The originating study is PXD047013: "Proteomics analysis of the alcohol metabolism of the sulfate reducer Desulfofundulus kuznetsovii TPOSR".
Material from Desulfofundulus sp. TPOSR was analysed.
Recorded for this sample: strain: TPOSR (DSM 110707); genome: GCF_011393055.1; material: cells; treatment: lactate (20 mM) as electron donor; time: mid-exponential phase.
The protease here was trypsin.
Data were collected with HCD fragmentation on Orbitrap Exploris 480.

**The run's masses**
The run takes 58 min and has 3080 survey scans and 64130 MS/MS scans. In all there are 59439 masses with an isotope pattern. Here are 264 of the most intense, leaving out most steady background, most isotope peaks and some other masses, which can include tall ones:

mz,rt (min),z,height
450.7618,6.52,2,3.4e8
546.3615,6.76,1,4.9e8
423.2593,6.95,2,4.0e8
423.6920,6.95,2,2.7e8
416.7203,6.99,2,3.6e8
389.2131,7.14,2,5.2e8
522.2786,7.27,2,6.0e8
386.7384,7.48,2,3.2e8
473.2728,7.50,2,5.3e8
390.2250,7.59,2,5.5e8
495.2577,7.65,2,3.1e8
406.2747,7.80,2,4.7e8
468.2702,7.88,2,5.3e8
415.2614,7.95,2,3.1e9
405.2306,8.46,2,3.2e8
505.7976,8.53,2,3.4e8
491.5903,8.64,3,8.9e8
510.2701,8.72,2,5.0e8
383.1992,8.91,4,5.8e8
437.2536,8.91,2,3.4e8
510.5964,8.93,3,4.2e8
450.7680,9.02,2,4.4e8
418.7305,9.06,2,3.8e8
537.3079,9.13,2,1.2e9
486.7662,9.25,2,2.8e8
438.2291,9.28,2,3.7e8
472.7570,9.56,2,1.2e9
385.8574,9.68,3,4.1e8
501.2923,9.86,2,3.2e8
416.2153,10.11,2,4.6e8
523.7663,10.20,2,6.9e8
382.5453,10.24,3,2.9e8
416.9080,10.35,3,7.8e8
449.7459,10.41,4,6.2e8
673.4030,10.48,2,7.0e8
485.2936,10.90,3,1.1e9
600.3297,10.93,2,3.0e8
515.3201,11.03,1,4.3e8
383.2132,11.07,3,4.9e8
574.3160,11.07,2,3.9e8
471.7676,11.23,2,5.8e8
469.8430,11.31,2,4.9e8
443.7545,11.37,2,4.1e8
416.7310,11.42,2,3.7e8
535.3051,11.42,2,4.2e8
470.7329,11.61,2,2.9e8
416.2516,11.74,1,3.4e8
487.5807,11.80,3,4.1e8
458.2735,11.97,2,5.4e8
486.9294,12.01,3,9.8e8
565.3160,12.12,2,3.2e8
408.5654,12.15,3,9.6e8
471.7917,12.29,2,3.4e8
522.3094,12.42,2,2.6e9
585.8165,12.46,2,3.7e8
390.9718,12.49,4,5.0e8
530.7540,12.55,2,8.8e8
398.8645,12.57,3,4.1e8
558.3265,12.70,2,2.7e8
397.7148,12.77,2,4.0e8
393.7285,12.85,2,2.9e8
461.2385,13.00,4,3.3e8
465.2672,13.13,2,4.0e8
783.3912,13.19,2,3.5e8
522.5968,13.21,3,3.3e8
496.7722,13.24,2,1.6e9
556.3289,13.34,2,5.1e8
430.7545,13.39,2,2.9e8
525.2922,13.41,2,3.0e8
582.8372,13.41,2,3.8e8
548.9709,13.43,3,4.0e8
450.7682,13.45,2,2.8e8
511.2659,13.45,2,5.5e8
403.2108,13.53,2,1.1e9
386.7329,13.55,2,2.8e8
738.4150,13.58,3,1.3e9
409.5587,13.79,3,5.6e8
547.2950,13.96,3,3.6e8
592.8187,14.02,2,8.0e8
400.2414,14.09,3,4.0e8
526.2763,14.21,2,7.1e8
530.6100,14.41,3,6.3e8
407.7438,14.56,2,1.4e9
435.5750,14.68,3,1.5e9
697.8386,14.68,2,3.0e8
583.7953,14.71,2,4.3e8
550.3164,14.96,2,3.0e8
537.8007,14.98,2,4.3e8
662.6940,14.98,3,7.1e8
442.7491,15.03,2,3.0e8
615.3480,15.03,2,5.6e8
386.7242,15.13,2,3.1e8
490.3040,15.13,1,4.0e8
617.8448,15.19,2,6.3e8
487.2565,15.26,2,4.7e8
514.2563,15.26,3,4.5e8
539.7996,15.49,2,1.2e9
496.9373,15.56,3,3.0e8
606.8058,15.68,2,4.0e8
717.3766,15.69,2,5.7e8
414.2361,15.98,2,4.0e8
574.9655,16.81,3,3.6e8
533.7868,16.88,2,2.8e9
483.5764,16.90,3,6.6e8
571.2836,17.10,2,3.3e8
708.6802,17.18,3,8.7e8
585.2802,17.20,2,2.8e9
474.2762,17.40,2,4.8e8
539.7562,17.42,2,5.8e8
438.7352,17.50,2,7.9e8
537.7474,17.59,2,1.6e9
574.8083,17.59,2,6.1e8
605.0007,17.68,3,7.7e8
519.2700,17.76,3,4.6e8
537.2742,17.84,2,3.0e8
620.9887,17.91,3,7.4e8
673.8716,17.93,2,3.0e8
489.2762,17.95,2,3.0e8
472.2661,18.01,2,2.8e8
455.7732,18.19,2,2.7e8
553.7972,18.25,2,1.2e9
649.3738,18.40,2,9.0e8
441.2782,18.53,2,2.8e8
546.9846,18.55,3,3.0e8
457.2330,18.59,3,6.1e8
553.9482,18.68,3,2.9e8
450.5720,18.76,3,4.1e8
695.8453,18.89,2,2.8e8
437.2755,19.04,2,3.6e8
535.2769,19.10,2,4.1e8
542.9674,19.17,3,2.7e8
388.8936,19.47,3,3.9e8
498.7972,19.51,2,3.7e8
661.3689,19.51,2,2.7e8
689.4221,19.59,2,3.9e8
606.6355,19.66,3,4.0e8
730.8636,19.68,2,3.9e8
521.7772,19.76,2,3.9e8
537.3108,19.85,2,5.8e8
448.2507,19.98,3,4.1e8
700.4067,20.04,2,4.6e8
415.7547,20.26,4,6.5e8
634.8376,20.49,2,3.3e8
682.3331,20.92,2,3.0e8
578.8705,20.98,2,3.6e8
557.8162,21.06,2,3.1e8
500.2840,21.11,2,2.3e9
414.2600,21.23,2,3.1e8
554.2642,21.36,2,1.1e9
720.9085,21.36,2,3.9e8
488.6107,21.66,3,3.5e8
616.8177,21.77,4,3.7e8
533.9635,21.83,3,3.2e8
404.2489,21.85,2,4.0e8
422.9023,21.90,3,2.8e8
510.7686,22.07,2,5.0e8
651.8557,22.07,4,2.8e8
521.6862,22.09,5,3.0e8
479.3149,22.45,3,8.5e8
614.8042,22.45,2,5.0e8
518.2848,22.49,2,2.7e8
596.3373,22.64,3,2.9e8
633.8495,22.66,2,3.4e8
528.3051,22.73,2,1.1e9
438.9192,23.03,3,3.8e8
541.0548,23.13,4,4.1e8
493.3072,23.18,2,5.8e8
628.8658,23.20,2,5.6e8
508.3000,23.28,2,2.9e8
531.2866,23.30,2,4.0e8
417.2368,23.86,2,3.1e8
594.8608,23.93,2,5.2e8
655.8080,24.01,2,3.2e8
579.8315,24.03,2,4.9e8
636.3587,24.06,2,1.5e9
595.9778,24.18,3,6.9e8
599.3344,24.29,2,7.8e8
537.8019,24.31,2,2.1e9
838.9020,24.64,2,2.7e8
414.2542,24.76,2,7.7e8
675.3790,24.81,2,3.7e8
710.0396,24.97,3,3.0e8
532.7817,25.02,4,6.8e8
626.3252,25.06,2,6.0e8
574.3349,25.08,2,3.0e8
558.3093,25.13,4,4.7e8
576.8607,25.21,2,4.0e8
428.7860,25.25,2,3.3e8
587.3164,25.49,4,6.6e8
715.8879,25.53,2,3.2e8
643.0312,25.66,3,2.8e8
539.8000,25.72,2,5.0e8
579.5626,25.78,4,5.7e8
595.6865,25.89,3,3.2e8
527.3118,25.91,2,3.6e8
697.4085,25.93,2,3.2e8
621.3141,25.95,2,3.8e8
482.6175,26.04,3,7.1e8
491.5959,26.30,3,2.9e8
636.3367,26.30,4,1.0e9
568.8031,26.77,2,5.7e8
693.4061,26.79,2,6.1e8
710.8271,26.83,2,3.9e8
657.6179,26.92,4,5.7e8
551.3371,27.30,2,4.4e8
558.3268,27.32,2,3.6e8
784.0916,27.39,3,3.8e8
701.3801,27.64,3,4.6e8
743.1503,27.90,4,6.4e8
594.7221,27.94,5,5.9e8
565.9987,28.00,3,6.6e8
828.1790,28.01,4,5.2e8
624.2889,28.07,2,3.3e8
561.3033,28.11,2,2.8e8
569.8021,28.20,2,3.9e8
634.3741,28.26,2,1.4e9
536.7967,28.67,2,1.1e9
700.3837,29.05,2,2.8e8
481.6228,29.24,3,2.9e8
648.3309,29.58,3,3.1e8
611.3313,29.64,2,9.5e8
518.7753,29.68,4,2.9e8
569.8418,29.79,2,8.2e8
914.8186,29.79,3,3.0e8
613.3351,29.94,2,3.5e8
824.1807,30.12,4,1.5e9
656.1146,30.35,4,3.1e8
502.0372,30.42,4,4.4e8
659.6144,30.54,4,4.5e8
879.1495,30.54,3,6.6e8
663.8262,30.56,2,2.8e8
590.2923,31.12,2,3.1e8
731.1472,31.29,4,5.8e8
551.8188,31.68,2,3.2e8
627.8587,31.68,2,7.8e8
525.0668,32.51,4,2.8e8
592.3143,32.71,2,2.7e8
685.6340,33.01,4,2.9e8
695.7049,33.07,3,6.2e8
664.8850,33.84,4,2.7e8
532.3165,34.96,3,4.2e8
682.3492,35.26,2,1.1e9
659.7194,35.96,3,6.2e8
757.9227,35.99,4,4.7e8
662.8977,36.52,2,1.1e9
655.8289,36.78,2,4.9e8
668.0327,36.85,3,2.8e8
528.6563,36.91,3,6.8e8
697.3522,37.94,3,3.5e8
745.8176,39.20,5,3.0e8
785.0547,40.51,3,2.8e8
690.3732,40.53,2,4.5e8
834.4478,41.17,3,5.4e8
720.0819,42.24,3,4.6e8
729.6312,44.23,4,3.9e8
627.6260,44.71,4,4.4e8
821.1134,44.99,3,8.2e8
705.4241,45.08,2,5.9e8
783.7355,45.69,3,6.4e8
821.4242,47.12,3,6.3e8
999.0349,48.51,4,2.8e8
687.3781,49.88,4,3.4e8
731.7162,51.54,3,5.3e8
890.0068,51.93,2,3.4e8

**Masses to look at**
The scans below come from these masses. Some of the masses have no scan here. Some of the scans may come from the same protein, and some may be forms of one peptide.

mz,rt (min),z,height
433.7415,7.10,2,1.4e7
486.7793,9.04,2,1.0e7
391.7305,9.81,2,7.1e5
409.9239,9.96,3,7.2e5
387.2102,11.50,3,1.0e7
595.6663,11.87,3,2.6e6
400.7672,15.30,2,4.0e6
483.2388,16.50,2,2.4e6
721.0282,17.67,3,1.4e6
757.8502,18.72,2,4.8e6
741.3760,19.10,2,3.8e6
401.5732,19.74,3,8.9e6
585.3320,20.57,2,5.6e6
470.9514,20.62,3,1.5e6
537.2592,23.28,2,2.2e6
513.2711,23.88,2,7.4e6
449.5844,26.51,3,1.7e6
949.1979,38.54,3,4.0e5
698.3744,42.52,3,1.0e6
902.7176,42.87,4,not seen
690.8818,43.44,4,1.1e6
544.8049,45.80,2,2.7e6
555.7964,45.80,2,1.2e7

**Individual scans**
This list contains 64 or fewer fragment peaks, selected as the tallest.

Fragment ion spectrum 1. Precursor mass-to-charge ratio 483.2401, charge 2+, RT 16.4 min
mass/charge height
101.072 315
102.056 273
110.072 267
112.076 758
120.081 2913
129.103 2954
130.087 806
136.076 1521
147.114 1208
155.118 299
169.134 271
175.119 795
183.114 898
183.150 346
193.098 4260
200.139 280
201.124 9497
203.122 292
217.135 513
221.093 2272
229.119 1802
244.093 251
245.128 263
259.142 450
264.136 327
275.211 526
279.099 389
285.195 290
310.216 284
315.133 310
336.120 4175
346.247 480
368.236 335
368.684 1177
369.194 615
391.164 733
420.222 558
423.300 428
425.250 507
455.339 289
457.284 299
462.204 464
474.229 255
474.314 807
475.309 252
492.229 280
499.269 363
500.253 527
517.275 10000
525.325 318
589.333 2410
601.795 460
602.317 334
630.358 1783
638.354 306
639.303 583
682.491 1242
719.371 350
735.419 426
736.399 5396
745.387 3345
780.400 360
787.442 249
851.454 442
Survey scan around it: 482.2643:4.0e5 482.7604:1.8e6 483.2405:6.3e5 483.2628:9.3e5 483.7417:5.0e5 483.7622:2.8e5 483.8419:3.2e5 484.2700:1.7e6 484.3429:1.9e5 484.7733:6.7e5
ID: GYDLPSSAR
Estimated probability: 0.99
Runners-up: none close
Source protein: TatD DNase family protein (SAMN02745219_02115, A0A1M6HVH7, Desulfofundulus thermosubterraneus)
Peaks accounted for: 136.076 -> Y immonium, 175.119 -> y1, 193.098 -> a2, 221.093 -> b2, 259.142 -> y5++, 336.120 -> b3, 420.222 -> y4, 474.229 -> precursor-H2O++, 499.269 -> y5-H2O, 500.253 -> y5-NH3, 517.275 -> y5, 630.358 -> y6, 745.387 -> y7

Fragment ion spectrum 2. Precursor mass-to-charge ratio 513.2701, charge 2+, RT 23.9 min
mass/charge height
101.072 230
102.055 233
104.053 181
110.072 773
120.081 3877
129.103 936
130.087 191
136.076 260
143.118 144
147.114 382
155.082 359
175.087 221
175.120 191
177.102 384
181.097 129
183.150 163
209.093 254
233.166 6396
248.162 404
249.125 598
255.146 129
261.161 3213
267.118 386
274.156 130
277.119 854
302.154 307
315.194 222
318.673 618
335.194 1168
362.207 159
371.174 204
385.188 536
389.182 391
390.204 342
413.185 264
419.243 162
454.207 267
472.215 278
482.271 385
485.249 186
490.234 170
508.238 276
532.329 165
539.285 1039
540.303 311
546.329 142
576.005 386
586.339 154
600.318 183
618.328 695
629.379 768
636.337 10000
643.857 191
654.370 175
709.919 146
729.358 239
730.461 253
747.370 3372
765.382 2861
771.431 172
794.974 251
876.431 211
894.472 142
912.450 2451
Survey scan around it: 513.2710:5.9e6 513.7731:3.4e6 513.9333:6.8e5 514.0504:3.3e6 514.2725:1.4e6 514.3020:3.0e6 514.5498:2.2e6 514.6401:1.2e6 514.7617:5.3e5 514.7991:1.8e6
ID: IFEPGFSTK
Estimated probability: 0.99
Runners-up: none close
Source protein: histidine kinase (SAMN02745219_00273, A0A1M6B1D6, Desulfofundulus thermosubterraneus)
Peaks accounted for: 102.055 -> E immonium, 120.081 -> F immonium, 129.103 -> y1-H2O, 130.087 -> y1-NH3, 147.114 -> y1, 155.082 -> internal-PG, 233.166 -> a2, 248.162 -> y2, 249.125 -> internal-FE-CO, 261.161 -> b2, 277.119 -> internal-FE, 302.154 -> internal-PGF, 318.673 -> y6++, 335.194 -> y3, 362.207 -> a3, 389.182 -> internal-PGFS, 390.204 -> b3, 490.234 -> internal-PGFST, 539.285 -> y5, 618.328 -> y6-H2O, 636.337 -> y6, 747.370 -> y7-H2O, 765.382 -> y7, 912.450 -> y8

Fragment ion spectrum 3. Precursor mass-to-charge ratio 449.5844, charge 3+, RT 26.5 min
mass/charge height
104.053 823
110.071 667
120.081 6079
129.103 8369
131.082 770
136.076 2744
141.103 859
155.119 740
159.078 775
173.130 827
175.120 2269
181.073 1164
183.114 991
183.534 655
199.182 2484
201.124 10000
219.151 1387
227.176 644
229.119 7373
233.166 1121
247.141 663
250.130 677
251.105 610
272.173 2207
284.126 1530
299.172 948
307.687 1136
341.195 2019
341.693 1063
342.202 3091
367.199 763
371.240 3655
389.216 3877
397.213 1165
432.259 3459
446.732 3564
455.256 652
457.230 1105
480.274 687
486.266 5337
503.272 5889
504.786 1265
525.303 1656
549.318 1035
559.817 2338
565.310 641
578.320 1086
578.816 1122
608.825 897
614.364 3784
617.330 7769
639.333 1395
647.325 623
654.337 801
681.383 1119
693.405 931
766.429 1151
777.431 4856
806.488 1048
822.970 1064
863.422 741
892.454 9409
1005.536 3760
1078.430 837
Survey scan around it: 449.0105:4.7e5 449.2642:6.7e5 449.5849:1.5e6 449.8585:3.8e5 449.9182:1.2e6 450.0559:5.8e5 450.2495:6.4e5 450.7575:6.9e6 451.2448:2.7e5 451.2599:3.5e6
ID: IDIIDYKDVPR
Estimated probability: 0.99
Runners-up: none close
Source protein: Small ribosomal subunit protein bS18 (rpsR, A0A1M6D4E3, Desulfofundulus thermosubterraneus)
Peaks accounted for: 136.076 -> Y immonium, 175.120 -> y1, 199.182 -> internal-II-CO, 201.124 -> a2, 227.176 -> internal-II, 229.119 -> b2, 272.173 -> y2, 299.172 -> y5-NH3++, 307.687 -> y5++, 342.202 -> b3, 371.240 -> y3, 389.216 -> y6++, 446.732 -> y7++, 457.230 -> internal-DIID, 486.266 -> y4, 503.272 -> y8++, 559.817 -> y9++, 608.825 -> y10-NH3++, 614.364 -> y5, 617.330 -> y10++, 777.431 -> y6, 892.454 -> y7, 1005.536 -> y8

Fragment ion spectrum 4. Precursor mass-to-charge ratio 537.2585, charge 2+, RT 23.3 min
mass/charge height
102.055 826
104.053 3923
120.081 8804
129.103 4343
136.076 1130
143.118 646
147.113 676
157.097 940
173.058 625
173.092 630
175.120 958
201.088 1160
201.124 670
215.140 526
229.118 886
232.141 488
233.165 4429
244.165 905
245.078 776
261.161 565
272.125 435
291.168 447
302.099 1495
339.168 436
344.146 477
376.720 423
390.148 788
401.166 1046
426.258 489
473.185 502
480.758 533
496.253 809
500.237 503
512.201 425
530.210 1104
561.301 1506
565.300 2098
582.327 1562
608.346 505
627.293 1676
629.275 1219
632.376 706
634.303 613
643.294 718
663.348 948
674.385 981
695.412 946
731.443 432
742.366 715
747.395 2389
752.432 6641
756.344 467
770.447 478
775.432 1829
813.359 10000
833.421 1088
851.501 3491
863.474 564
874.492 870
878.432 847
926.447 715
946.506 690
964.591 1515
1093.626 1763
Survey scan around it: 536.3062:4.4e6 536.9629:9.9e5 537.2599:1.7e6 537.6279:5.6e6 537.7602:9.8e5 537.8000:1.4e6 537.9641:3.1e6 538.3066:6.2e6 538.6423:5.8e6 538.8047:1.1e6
ID: FIGEMSYAR
Estimated probability: 0.99
Runners-up: none close
Source protein: CRISPR-associated exonuclease Cas4 (SAMN02745219_03419, A0A1M6MF37, Desulfofundulus thermosubterraneus)
Peaks accounted for: 102.055 -> E immonium, 104.053 -> M immonium, 120.081 -> F immonium, 136.076 -> Y immonium, 175.120 -> y1, 233.165 -> a2, 261.161 -> b2, 496.253 -> y4, 627.293 -> y5, 756.344 -> y6, 813.359 -> y7, 926.447 -> y8

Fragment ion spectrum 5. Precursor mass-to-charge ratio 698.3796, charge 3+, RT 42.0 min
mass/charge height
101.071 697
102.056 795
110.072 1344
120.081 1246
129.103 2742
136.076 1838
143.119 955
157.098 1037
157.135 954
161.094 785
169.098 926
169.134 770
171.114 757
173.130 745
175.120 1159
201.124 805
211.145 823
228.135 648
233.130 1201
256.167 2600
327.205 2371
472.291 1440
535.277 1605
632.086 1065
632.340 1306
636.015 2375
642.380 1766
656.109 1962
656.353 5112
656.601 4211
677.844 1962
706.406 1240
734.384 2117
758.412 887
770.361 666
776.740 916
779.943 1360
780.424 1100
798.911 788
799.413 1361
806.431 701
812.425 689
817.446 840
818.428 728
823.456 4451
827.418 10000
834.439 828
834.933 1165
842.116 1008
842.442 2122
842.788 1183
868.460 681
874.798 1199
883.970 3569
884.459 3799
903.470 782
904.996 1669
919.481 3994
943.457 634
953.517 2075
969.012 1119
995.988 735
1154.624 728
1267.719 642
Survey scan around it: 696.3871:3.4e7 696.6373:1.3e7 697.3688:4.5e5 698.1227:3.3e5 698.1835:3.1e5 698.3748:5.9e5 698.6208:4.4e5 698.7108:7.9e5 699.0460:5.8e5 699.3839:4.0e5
ID: GVVAIGEIGLDYYRDLSPR
Estimated probability: 0.90
Runners-up: none close
Source protein: TatD DNase family protein (SAMN02745219_02115, A0A1M6HVH7, Desulfofundulus thermosubterraneus)
Peaks accounted for: 102.056 -> E immonium, 129.103 -> a2, 136.076 -> Y immonium, 157.098 -> b2, 175.120 -> y1, 228.135 -> y4-NH3++, 256.167 -> b3, 327.205 -> b4, 472.291 -> y4, 535.277 -> y8++, 677.844 -> y11++, 734.384 -> y12++, 798.911 -> y13++, 799.413 -> y13++ iso1, 827.418 -> y14++, 883.970 -> y15++, 919.481 -> y16++, 969.012 -> y17++

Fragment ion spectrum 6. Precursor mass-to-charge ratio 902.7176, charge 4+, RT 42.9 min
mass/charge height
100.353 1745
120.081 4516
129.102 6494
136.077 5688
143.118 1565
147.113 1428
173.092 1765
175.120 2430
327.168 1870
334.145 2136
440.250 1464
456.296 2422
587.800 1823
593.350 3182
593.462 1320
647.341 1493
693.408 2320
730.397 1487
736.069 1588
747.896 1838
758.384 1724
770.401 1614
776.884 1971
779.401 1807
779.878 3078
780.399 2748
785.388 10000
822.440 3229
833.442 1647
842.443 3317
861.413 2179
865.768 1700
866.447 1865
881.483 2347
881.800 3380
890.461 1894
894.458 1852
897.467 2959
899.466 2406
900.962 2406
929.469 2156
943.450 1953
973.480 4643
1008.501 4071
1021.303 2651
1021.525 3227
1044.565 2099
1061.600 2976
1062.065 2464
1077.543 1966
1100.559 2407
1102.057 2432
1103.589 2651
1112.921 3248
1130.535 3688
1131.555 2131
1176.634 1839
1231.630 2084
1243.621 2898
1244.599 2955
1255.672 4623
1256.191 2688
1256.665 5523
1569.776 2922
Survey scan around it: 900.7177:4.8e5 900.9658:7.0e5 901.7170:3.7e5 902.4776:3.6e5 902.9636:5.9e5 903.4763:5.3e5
ID: FRYLLEQGQTGLSVAFDLPTQIGYDSDHPLAR
Estimated probability: 0.90
Runners-up: none close
Source protein: methylmalonyl-CoA mutase (SAMN02745219_00420, A0A1M6BJS7, Desulfofundulus thermosubterraneus)
Peaks accounted for: 120.081 -> F immonium, 136.077 -> Y immonium, 175.120 -> y1, 327.168 -> internal-PTQ, 334.145 -> internal-AFD, 440.250 -> internal-LPTQ, 456.296 -> y4, 593.350 -> y5, 647.341 -> b11++, 693.408 -> b5, 776.884 -> y14-NH3++, 785.388 -> y14++, 822.440 -> b6, 897.467 -> b16-NH3++, 929.469 -> y26+++, 1008.501 -> y18++, 1130.535 -> y10, 1243.621 -> y11, 1569.776 -> y14

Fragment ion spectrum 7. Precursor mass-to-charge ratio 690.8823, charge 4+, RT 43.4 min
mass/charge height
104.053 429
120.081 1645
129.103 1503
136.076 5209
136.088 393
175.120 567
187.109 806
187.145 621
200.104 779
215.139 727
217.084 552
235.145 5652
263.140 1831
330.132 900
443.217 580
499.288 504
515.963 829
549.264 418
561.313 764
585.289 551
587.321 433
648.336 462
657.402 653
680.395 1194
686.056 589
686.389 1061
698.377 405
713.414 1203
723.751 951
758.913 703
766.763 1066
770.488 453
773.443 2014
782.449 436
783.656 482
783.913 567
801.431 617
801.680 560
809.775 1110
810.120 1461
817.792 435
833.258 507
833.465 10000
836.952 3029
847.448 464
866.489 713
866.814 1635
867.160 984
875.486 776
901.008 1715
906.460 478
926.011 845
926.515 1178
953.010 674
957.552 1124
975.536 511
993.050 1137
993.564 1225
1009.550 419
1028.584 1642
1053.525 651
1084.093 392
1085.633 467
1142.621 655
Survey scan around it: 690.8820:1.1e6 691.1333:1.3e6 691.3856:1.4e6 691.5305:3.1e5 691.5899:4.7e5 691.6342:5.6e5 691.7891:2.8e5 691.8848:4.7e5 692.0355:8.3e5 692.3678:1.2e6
ID: YVAEEIAALKGVTLEELARATTANAR
Estimated probability: 0.99
Runners-up: none close
Source protein: TatD DNase family protein (SAMN02745219_02115, A0A1M6HVH7, Desulfofundulus thermosubterraneus)
Peaks accounted for: 136.076 -> Y immonium, 175.120 -> y1, 187.145 -> internal-TL-CO, 215.139 -> internal-TL, 235.145 -> a2, 263.140 -> b2, 330.132 -> internal-AEE, 443.217 -> internal-AEEI, 587.321 -> y11++, 686.056 -> y20+++, 686.389 -> b19+++, 723.751 -> y21+++, 758.913 -> y14++, 766.763 -> y22+++, 809.775 -> y23+++, 833.465 -> y24+++, 836.952 -> y16++, 866.489 -> y25+++, 901.008 -> y17++, 957.552 -> y18++, 993.050 -> y19++, 1028.584 -> y20++

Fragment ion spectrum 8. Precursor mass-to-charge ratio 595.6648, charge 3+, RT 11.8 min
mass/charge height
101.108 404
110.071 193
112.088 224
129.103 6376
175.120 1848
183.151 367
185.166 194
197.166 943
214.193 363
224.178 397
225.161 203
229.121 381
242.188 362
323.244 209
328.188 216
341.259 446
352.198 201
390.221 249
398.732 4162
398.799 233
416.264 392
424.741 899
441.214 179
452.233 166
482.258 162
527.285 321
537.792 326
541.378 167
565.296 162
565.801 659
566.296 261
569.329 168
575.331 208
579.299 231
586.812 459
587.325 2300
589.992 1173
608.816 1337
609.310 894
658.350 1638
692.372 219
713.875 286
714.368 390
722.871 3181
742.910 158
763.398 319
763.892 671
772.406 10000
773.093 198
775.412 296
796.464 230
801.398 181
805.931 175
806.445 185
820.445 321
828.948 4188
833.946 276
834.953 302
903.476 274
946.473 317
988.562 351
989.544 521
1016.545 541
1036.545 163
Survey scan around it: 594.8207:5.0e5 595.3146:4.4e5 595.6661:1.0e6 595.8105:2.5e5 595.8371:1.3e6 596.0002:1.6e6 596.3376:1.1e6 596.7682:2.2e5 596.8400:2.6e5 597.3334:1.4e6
ID: unidentified

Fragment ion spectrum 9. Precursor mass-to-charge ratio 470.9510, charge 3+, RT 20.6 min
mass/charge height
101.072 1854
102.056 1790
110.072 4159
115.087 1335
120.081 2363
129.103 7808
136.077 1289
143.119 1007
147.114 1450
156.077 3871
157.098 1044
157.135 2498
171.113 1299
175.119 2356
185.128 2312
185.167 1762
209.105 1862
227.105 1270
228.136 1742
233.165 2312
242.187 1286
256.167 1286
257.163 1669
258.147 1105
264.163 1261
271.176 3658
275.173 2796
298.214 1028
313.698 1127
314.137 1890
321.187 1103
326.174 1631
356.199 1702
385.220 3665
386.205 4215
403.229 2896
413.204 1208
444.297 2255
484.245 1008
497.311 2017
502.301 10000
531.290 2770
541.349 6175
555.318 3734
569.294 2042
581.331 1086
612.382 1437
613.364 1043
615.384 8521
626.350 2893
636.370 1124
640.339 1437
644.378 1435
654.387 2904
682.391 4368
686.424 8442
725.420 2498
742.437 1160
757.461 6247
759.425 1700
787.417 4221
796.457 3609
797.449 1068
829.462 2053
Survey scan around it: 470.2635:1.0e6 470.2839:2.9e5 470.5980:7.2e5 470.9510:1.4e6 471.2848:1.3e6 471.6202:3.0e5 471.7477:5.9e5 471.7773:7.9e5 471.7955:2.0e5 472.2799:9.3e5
ID: LKSPEVAALVQQK
Estimated probability: 0.99
Runners-up: none close
Source protein: histidine kinase (SAMN02745219_00273, A0A1M6B1D6, Desulfofundulus thermosubterraneus)
Peaks accounted for: 101.072 -> Q immonium, 102.056 -> E immonium, 129.103 -> y1-H2O, 147.114 -> y1, 242.187 -> b2, 256.167 -> internal-AAL, 257.163 -> y2-H2O, 258.147 -> y2-NH3, 275.173 -> y2, 314.137 -> internal-SPE, 326.174 -> internal-PEV, 385.220 -> y3-H2O, 386.205 -> y3-NH3, 403.229 -> y3, 413.204 -> internal-SPEV, 502.301 -> y4, 555.318 -> b5, 581.331 -> internal-PEVAAL, 615.384 -> y5, 636.370 -> b6-H2O, 654.387 -> b6, 686.424 -> y6, 725.420 -> b7, 757.461 -> y7, 796.457 -> b8

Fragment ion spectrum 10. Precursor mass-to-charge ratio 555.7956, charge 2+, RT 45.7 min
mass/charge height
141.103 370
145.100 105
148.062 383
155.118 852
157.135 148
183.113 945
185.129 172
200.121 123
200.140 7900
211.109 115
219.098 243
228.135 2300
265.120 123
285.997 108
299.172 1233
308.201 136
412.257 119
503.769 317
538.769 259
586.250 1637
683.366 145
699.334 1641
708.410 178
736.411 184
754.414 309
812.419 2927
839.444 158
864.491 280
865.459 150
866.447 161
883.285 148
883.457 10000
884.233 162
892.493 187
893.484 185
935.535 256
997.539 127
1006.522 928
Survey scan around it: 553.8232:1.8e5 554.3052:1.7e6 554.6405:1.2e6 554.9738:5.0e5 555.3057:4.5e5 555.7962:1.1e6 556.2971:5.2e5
ID: unassigned

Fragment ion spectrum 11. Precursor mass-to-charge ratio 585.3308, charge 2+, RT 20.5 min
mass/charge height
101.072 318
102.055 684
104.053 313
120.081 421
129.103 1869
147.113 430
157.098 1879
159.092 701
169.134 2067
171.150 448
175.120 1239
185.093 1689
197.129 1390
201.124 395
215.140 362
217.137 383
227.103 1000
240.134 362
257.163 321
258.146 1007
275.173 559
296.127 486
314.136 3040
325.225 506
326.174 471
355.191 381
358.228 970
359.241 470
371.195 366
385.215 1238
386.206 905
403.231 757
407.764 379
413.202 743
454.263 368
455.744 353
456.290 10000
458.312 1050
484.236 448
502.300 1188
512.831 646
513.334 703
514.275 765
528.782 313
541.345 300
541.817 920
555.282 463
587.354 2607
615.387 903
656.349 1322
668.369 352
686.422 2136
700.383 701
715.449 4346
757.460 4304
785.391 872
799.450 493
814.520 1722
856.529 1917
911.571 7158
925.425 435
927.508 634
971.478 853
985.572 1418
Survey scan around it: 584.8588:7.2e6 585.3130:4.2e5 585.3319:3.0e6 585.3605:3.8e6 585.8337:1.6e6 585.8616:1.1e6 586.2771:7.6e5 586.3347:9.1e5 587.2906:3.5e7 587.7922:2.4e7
Against scan 9, the neutral mass is about 241.18 Da lighter. Shared peaks include scan 9's y1, y2, y3, y4, y5, y6 and y7. Shifted by that mass: that scan's b5 to 314.136 (b3 here), b6 to 413.202 (b4 here), b8 to 555.282 (b6 here).
ID: SPEVAALVQQK
Estimated probability: 0.99
Runners-up: none close
Source protein: histidine kinase (SAMN02745219_00273, A0A1M6B1D6, Desulfofundulus thermosubterraneus)
Peaks accounted for: 101.072 -> Q immonium, 102.055 -> E immonium, 129.103 -> y1-H2O, 147.113 -> y1, 157.098 -> a2, 185.093 -> b2, 257.163 -> y2-H2O, 258.146 -> y2-NH3, 275.173 -> y2, 296.127 -> b3-H2O, 314.136 -> b3, 326.174 -> internal-PEV, 371.195 -> internal-EVAA, 386.206 -> y3-NH3, 403.231 -> y3, 413.202 -> b4, 502.300 -> y4, 541.817 -> y10++, 555.282 -> b6, 615.387 -> y5, 668.369 -> b7, 686.422 -> y6, 757.460 -> y7, 856.529 -> y8, 985.572 -> y9

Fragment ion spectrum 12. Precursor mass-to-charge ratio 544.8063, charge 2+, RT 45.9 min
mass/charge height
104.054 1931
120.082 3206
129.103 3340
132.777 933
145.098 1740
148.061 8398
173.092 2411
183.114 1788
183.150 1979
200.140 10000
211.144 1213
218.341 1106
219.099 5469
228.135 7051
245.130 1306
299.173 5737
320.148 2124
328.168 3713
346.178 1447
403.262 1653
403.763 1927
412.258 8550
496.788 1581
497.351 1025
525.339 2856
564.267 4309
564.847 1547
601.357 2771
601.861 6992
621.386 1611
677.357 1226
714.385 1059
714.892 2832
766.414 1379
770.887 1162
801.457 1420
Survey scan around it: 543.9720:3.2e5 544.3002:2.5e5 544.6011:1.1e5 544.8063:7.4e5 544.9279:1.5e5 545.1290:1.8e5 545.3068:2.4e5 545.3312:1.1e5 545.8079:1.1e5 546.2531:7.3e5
ID: NIALLPFTAE
Estimated probability: 0.99
Runners-up: none close
Source protein: Small ribosomal subunit protein bS18 (rpsR, A0A1M6D4E3, Desulfofundulus thermosubterraneus)
Peaks accounted for: 120.082 -> F immonium, 145.098 -> internal-TA-CO, 148.061 -> y1, 173.092 -> internal-TA, 183.150 -> internal-LP-CO, 200.140 -> a2, 211.144 -> internal-LP, 219.099 -> y2, 228.135 -> b2, 245.130 -> internal-PF, 299.173 -> b3, 320.148 -> y3, 328.168 -> internal-PFT-H2O, 346.178 -> internal-PFT, 412.258 -> b4, 497.351 -> a5, 525.339 -> b5, 564.267 -> y5, 677.357 -> y6

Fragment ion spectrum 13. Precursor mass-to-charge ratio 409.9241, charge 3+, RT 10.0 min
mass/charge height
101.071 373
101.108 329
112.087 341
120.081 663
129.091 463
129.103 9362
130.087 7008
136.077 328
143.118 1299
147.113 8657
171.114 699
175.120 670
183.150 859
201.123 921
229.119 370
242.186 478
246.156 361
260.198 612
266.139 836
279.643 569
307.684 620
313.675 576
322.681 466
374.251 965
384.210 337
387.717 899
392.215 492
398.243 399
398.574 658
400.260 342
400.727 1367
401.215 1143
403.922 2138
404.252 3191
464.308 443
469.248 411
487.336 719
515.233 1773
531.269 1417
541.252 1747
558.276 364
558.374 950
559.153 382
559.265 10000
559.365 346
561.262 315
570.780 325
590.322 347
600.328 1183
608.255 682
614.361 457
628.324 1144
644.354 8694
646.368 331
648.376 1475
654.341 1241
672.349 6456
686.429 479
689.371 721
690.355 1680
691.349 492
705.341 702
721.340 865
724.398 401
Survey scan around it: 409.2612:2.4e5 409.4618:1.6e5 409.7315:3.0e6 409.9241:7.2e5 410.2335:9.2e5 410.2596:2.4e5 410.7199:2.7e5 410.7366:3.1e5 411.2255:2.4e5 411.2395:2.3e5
ID: QTAKLQALKAR
Estimated probability: 0.90
Runners-up: none close
Source protein: methylmalonyl-CoA mutase (SAMN02745219_00420, A0A1M6BJS7, Desulfofundulus thermosubterraneus)
Peaks accounted for: 101.071 -> a1, 101.108 -> K immonium, 112.087 -> R-NH3 immonium, 175.120 -> y1, 246.156 -> y2, 374.251 -> y3, 400.260 -> y7++, 403.922 -> precursor-H2O+++, 404.252 -> precursor-NH3+++, 464.308 -> y8++, 487.336 -> y4, 558.374 -> y5, 686.429 -> y6, 724.398 -> b7-NH3

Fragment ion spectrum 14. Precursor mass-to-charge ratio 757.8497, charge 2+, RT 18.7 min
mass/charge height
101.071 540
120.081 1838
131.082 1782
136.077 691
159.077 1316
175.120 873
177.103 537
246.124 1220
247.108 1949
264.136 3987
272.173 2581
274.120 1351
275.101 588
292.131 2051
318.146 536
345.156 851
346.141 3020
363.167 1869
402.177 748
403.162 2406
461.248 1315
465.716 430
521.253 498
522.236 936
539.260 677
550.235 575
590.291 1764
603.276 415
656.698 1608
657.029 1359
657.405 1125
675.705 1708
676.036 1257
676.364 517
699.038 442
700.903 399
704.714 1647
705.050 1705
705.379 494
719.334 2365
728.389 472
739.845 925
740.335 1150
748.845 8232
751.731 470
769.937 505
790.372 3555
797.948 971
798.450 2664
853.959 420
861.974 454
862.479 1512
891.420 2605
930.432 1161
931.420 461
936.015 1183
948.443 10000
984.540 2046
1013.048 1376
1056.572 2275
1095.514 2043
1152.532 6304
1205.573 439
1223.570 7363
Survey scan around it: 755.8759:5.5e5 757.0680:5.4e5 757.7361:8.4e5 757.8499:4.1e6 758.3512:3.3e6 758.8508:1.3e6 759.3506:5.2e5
ID: QYAGFGTAEETNAR
Estimated probability: 0.99
Runners-up: none close
Source protein: methylmalonyl-CoA mutase (SAMN02745219_00420, A0A1M6BJS7, Desulfofundulus thermosubterraneus)
Peaks accounted for: 101.071 -> a1, 120.081 -> F immonium, 131.082 -> internal-GT-CO, 136.077 -> Y immonium, 159.077 -> internal-GT, 175.120 -> y1, 264.136 -> a2, 274.120 -> b2-H2O, 275.101 -> b2-NH3, 292.131 -> b2, 345.156 -> b3-H2O, 346.141 -> b3-NH3, 363.167 -> b3, 402.177 -> b4-H2O, 403.162 -> b4-NH3, 461.248 -> y4, 465.716 -> y9-H2O++, 550.235 -> b5-NH3, 590.291 -> y5, 719.334 -> y6, 748.845 -> precursor-H2O++, 790.372 -> y7, 891.420 -> y8, 930.432 -> y9-H2O, 931.420 -> y9-NH3, 948.443 -> y9, 1095.514 -> y10, 1152.532 -> y11, 1223.570 -> y12

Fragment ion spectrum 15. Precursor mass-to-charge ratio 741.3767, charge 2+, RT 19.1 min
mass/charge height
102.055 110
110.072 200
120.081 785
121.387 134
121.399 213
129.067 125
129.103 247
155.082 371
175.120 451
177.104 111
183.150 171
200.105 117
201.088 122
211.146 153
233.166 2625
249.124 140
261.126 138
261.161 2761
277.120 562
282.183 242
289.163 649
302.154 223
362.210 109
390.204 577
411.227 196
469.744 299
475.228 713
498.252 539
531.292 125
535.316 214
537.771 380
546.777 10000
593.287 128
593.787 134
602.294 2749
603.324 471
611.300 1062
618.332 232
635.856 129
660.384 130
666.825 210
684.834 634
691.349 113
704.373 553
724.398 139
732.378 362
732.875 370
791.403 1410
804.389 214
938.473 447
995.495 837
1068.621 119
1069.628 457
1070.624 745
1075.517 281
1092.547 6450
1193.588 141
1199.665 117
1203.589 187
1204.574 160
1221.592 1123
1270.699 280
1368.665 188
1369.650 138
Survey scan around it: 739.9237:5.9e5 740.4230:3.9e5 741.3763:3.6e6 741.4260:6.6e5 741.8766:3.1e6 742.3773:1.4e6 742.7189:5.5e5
Relative to scan 2, the neutral mass is about 456.21 Da heavier. Recurring here: that scan's b2 and b3. Moved by the same mass: that scan's y1 to 603.324 (y5 here), y2 to 704.373 (y6 here), y3 to 791.403 (y7 here), y5 to 995.495 (y9 here), y6 to 1092.547 (y10 here).
ID: IFEPGFSTKGENR
Estimated probability: 0.99
Runners-up: none close
Source protein: histidine kinase (SAMN02745219_00273, A0A1M6B1D6, Desulfofundulus thermosubterraneus)
Peaks accounted for: 102.055 -> E immonium, 120.081 -> F immonium, 155.082 -> internal-PG, 175.120 -> y1, 233.166 -> a2, 249.124 -> internal-FE-CO, 261.161 -> b2, 277.120 -> internal-FE, 289.163 -> y2, 302.154 -> internal-PGF, 362.210 -> a3, 390.204 -> b3, 469.744 -> y8++, 475.228 -> y4, 498.252 -> y9++, 537.771 -> y10-H2O++, 546.777 -> y10++, 602.294 -> y11-H2O++, 603.324 -> y5, 611.300 -> y11++, 618.332 -> internal-PGFSTK, 684.834 -> y12++, 691.349 -> b6, 704.373 -> y6, 732.378 -> precursor-H2O++, 732.875 -> precursor-H2O++ iso1, 791.403 -> y7, 938.473 -> y8, 995.495 -> y9, 1075.517 -> y10-NH3, 1092.547 -> y10, 1193.588 -> b11, 1203.589 -> y11-H2O, 1204.574 -> y11-NH3, 1221.592 -> y11, 1368.665 -> y12

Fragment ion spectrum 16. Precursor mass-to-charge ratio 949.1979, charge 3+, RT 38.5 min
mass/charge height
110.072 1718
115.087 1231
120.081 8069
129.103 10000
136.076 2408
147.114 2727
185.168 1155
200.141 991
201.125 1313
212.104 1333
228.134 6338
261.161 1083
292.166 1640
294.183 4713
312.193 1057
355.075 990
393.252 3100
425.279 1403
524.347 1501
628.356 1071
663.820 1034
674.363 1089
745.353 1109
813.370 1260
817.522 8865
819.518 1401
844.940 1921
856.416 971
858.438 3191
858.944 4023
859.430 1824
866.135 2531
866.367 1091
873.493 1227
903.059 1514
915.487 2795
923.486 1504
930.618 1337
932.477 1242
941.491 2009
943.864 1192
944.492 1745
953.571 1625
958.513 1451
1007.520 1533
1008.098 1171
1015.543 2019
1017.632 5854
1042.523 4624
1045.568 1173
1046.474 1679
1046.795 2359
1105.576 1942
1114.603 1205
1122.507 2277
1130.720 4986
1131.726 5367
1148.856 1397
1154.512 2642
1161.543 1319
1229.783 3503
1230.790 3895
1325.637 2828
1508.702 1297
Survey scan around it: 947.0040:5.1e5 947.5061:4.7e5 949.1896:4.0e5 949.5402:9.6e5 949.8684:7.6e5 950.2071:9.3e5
ID: LNVDENQKTPADYKVISIPTLIVFK
Estimated probability: 0.99
Runners-up: none close
Source protein: Thioredoxin (SAMN02745219_02295, A0A1M6IDZ2, Desulfofundulus thermosubterraneus)
Peaks accounted for: 120.081 -> F immonium, 129.103 -> y1-H2O, 136.076 -> Y immonium, 147.114 -> y1, 200.141 -> a2, 201.125 -> internal-IS, 228.134 -> b2, 292.166 -> internal-YK, 294.183 -> y2, 312.193 -> internal-IPT, 393.252 -> y3, 425.279 -> internal-IPTL, 524.347 -> internal-PTLIV, 813.370 -> b7, 817.522 -> y7, 858.438 -> b15++, 858.944 -> b15++ iso1, 873.493 -> y23+++, 930.618 -> y8, 1008.098 -> y18-H2O++, 1017.632 -> y9, 1042.523 -> b9, 1105.576 -> b20-NH3++, 1130.720 -> y10, 1131.726 -> y10 iso1, 1229.783 -> y11, 1230.790 -> y11 iso1, 1325.637 -> b12

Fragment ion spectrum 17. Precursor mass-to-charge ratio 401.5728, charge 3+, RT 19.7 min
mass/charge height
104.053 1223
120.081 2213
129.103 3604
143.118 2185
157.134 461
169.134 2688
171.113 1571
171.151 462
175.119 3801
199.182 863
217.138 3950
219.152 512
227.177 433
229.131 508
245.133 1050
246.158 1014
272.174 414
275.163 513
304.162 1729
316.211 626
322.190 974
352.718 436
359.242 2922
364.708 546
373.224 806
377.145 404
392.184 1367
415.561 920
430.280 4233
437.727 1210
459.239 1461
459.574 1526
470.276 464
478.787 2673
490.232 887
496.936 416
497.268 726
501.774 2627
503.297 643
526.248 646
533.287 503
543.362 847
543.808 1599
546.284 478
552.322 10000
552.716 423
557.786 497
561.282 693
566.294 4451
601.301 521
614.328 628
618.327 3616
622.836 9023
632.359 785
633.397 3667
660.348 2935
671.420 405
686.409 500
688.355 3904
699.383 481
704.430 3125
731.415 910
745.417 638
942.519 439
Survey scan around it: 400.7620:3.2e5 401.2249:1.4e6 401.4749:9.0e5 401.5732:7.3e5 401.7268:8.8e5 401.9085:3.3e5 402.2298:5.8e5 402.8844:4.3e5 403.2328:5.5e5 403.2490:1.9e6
ID: VFREQLALAR
Estimated probability: 0.99
Runners-up: none close
Source protein: TatD DNase family protein (SAMN02745219_02115, A0A1M6HVH7, Desulfofundulus thermosubterraneus)
Peaks accounted for: 120.081 -> F immonium, 175.119 -> y1, 219.152 -> a2, 229.131 -> b2-H2O, 246.158 -> y2, 359.242 -> y3, 430.280 -> y4, 470.276 -> b8-H2O++, 478.787 -> y8++, 543.362 -> y5, 543.808 -> y9-NH3++, 552.322 -> y9++, 561.282 -> internal-FREQ, 660.348 -> b5, 671.420 -> y6

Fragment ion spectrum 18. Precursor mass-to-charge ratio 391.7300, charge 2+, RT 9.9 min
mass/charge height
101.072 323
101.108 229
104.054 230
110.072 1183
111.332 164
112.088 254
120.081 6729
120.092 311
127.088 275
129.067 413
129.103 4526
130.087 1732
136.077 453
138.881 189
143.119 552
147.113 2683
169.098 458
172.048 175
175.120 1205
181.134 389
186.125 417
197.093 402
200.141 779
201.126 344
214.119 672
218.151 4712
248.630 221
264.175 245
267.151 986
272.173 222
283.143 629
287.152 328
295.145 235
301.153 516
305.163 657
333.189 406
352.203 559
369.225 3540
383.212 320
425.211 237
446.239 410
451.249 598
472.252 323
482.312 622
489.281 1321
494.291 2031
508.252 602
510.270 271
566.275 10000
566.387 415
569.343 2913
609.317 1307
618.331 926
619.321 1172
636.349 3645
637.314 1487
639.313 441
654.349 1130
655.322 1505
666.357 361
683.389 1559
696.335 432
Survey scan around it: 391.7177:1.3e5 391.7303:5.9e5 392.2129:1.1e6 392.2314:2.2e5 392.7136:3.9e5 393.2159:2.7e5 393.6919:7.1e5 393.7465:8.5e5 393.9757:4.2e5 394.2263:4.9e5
ID: VNSLPPR
Estimated probability: 0.99
Runners-up: none close
Source protein: L-aspartate oxidase (SAMN02745219_01075, A0A1M6DZP8, Desulfofundulus thermosubterraneus)
Peaks accounted for: 112.088 -> R-NH3 immonium, 175.120 -> y1, 186.125 -> a2, 197.093 -> b2-NH3, 214.119 -> b2, 272.173 -> y2, 283.143 -> b3-H2O, 301.153 -> b3, 333.189 -> y6-H2O++, 352.203 -> y3-NH3, 369.225 -> y3, 482.312 -> y4, 569.343 -> y5, 666.357 -> y6-NH3, 683.389 -> y6

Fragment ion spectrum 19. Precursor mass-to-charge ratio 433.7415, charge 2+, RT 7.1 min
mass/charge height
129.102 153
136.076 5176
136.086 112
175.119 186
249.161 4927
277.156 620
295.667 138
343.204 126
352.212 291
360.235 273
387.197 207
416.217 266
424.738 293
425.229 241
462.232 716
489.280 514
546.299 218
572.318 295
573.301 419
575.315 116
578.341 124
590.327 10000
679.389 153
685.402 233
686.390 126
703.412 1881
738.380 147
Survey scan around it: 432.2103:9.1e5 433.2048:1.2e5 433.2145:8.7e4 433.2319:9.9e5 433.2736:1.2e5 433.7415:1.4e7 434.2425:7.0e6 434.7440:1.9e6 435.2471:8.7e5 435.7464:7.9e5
ID: YITERGK
Estimated probability: 0.99
Runners-up: none close
Source protein: Small ribosomal subunit protein bS18 (rpsR, A0A1M6D4E3, Desulfofundulus thermosubterraneus)
Peaks accounted for: 129.102 -> y1-H2O, 136.076 -> Y immonium, 249.161 -> a2, 277.156 -> b2, 295.667 -> y5++, 352.212 -> y6++, 360.235 -> y3, 387.197 -> internal-TER, 424.738 -> precursor-H2O++, 425.229 -> precursor-NH3++, 489.280 -> y4, 572.318 -> y5-H2O, 573.301 -> y5-NH3, 590.327 -> y5, 685.402 -> y6-H2O, 686.390 -> y6-NH3, 703.412 -> y6

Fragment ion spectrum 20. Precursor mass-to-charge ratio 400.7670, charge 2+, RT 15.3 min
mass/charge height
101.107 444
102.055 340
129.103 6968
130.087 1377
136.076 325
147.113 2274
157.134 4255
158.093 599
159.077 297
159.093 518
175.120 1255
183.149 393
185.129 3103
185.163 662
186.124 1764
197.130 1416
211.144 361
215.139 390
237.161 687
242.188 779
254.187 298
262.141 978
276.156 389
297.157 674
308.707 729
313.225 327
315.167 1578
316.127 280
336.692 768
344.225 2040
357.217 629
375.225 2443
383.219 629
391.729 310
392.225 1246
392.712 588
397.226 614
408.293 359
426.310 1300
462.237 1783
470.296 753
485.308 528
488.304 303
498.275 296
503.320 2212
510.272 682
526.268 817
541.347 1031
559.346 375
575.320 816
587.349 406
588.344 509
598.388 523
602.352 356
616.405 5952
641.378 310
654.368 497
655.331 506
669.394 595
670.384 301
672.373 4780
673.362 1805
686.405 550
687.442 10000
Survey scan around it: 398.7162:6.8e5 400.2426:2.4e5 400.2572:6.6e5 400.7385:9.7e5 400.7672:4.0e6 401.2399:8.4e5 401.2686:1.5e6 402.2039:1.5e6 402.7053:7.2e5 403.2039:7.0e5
ID: IALKLDK
Estimated probability: 0.90
Runners-up: none close
Peaks accounted for: 101.107 -> K immonium, 129.103 -> y1-H2O, 130.087 -> y1-NH3, 147.113 -> y1, 157.134 -> a2, 185.129 -> b2, 242.188 -> internal-LK, 262.141 -> y2, 308.707 -> y5++, 313.225 -> internal-ALK, 344.225 -> y6++, 357.217 -> y3-H2O, 375.225 -> y3, 426.310 -> b4, 470.296 -> internal-LKLD, 485.308 -> y4-H2O, 503.320 -> y4, 616.405 -> y5, 687.442 -> y6

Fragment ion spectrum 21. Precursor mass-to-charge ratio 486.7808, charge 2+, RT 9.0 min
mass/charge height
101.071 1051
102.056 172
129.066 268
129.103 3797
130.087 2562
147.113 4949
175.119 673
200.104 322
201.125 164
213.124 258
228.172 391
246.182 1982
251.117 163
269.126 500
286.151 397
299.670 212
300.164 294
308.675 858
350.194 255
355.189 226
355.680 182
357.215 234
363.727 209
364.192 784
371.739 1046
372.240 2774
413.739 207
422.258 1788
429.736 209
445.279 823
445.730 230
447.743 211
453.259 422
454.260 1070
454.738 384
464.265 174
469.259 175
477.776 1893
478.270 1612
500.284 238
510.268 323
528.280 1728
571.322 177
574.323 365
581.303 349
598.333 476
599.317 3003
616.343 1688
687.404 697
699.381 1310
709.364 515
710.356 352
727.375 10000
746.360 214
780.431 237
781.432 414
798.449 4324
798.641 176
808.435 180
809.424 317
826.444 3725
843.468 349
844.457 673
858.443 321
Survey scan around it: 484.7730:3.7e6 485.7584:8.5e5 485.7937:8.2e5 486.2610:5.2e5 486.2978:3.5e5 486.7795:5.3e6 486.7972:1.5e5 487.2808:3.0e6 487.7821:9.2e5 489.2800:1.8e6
ID: ERLEAQVK
Estimated probability: 0.99
Runners-up: none close
Source protein: methylmalonyl-CoA mutase (SAMN02745219_00420, A0A1M6BJS7, Desulfofundulus thermosubterraneus)
Peaks accounted for: 101.071 -> Q immonium, 102.056 -> a1, 129.103 -> y1-H2O, 130.087 -> y1-NH3, 147.113 -> y1, 200.104 -> internal-AQ, 228.172 -> y2-H2O, 246.182 -> y2, 269.126 -> b2-NH3, 286.151 -> b2, 300.164 -> b5++, 355.189 -> b6-H2O++, 355.680 -> b6-NH3++, 357.215 -> y3-NH3, 364.192 -> b6++, 413.739 -> y7-NH3++, 422.258 -> y7++, 445.279 -> y4, 477.776 -> precursor-H2O++, 478.270 -> precursor-NH3++, 500.284 -> a4, 510.268 -> b4-H2O, 528.280 -> b4, 571.322 -> a5, 574.323 -> y5, 581.303 -> b5-H2O, 599.317 -> b5, 687.404 -> y6, 699.381 -> a6, 709.364 -> b6-H2O, 710.356 -> b6-NH3, 727.375 -> b6, 798.449 -> a7, 808.435 -> b7-H2O, 809.424 -> b7-NH3, 826.444 -> b7

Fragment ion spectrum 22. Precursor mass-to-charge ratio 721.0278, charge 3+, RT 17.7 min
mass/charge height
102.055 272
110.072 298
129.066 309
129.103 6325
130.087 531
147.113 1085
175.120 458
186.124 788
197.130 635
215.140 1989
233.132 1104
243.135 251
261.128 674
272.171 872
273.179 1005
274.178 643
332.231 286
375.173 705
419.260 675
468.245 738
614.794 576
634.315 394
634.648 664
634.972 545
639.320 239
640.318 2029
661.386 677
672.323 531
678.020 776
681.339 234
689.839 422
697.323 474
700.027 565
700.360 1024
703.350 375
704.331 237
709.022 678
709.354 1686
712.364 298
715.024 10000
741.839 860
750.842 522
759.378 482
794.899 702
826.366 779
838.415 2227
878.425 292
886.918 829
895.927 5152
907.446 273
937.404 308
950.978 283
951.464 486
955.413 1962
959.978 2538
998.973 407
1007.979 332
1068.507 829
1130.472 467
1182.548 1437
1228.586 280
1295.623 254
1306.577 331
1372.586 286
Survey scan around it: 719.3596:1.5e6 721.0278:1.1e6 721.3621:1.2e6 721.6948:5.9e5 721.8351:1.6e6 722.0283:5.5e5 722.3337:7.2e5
ID: EIKDSAYRYQMDIESGKK
Estimated probability: 0.99
Runners-up: none close
Source protein: methylmalonyl-CoA mutase (SAMN02745219_00420, A0A1M6BJS7, Desulfofundulus thermosubterraneus)
Peaks accounted for: 102.055 -> a1, 129.103 -> y1-H2O, 130.087 -> y1-NH3, 147.113 -> y1, 186.124 -> internal-GK, 215.140 -> a2, 243.135 -> b2, 332.231 -> y3, 419.260 -> y4, 468.245 -> b4-H2O, 640.318 -> y16+++, 661.386 -> y6, 715.024 -> precursor-H2O+++, 741.839 -> b12-H2O++, 750.842 -> b12++, 759.378 -> y12++, 794.899 -> y13++, 838.415 -> y14++, 886.918 -> y15-H2O++, 895.927 -> y15++, 907.446 -> y8, 950.978 -> y16-H2O++, 951.464 -> y16-NH3++, 959.978 -> y16++, 998.973 -> b17-H2O++, 1007.979 -> b17++

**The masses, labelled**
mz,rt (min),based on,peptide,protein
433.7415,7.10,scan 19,YITERGK,rpsR
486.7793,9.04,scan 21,ERLEAQVK,methylmalonyl-CoA mutase (A0A1M6BJS7)
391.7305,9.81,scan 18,VNSLPPR,L-aspartate oxidase (A0A1M6DZP8)
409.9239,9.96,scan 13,QTAKLQALKAR,methylmalonyl-CoA mutase (A0A1M6BJS7)
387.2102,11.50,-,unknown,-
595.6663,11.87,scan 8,unknown,-
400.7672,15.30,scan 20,IALKLDK,-
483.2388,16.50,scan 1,GYDLPSSAR,TatD DNase family protein (A0A1M6HVH7)
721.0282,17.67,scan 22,EIKDSAYRYQMDIESGKK,methylmalonyl-CoA mutase (A0A1M6BJS7)
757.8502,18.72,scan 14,QYAGFGTAEETNAR,methylmalonyl-CoA mutase (A0A1M6BJS7)
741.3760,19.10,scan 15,IFEPGFSTKGENR,histidine kinase (A0A1M6B1D6)
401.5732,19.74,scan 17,VFREQLALAR,TatD DNase family protein (A0A1M6HVH7)
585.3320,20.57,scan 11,SPEVAALVQQK,histidine kinase (A0A1M6B1D6)
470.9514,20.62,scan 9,LKSPEVAALVQQK,histidine kinase (A0A1M6B1D6)
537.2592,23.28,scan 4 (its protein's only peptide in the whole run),FIGEMSYAR,CRISPR-associated exonuclease Cas4 (A0A1M6MF37) (rests on one peptide)
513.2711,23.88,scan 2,IFEPGFSTK,histidine kinase (A0A1M6B1D6)
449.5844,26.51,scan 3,IDIIDYKDVPR,rpsR
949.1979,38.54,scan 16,LNVDENQKTPADYKVISIPTLIVFK,Thioredoxin (A0A1M6IDZ2)
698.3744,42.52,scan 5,GVVAIGEIGLDYYRDLSPR,TatD DNase family protein (A0A1M6HVH7)
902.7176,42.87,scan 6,FRYLLEQGQTGLSVAFDLPTQIGYDSDHPLAR,methylmalonyl-CoA mutase (A0A1M6BJS7)
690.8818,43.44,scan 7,YVAEEIAALKGVTLEELARATTANAR,TatD DNase family protein (A0A1M6HVH7)
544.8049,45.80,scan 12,NIALLPFTAE,rpsR
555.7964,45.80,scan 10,unknown,-

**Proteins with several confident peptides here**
- Scans 1, 5, 7 and 17: 4 peptides of TatD DNase family protein (SAMN02745219_02115, A0A1M6HVH7, Desulfofundulus thermosubterraneus). These scans cover residues 39-47, 88-106, 112-121 and 226-251 of its 277 residues.
- Scans 2, 9, 11 and 15: 4 peptides of histidine kinase (SAMN02745219_00273, A0A1M6B1D6, Desulfofundulus thermosubterraneus). These scans cover residues 135-147 and 231-243 of its 281 residues.
- Scans 3, 12 and 19: 3 peptides of Small ribosomal subunit protein bS18 (rpsR, A0A1M6D4E3, Desulfofundulus thermosubterraneus). These scans cover residues 22-32, 36-42 and 68-77 of its 77 residues.
- Scans 6, 13, 14, 21 and 22: 5 peptides of methylmalonyl-CoA mutase (SAMN02745219_00420, A0A1M6BJS7, Desulfofundulus thermosubterraneus). These scans cover residues 19-26, 87-132, 443-460 and 489-499 of its 556 residues.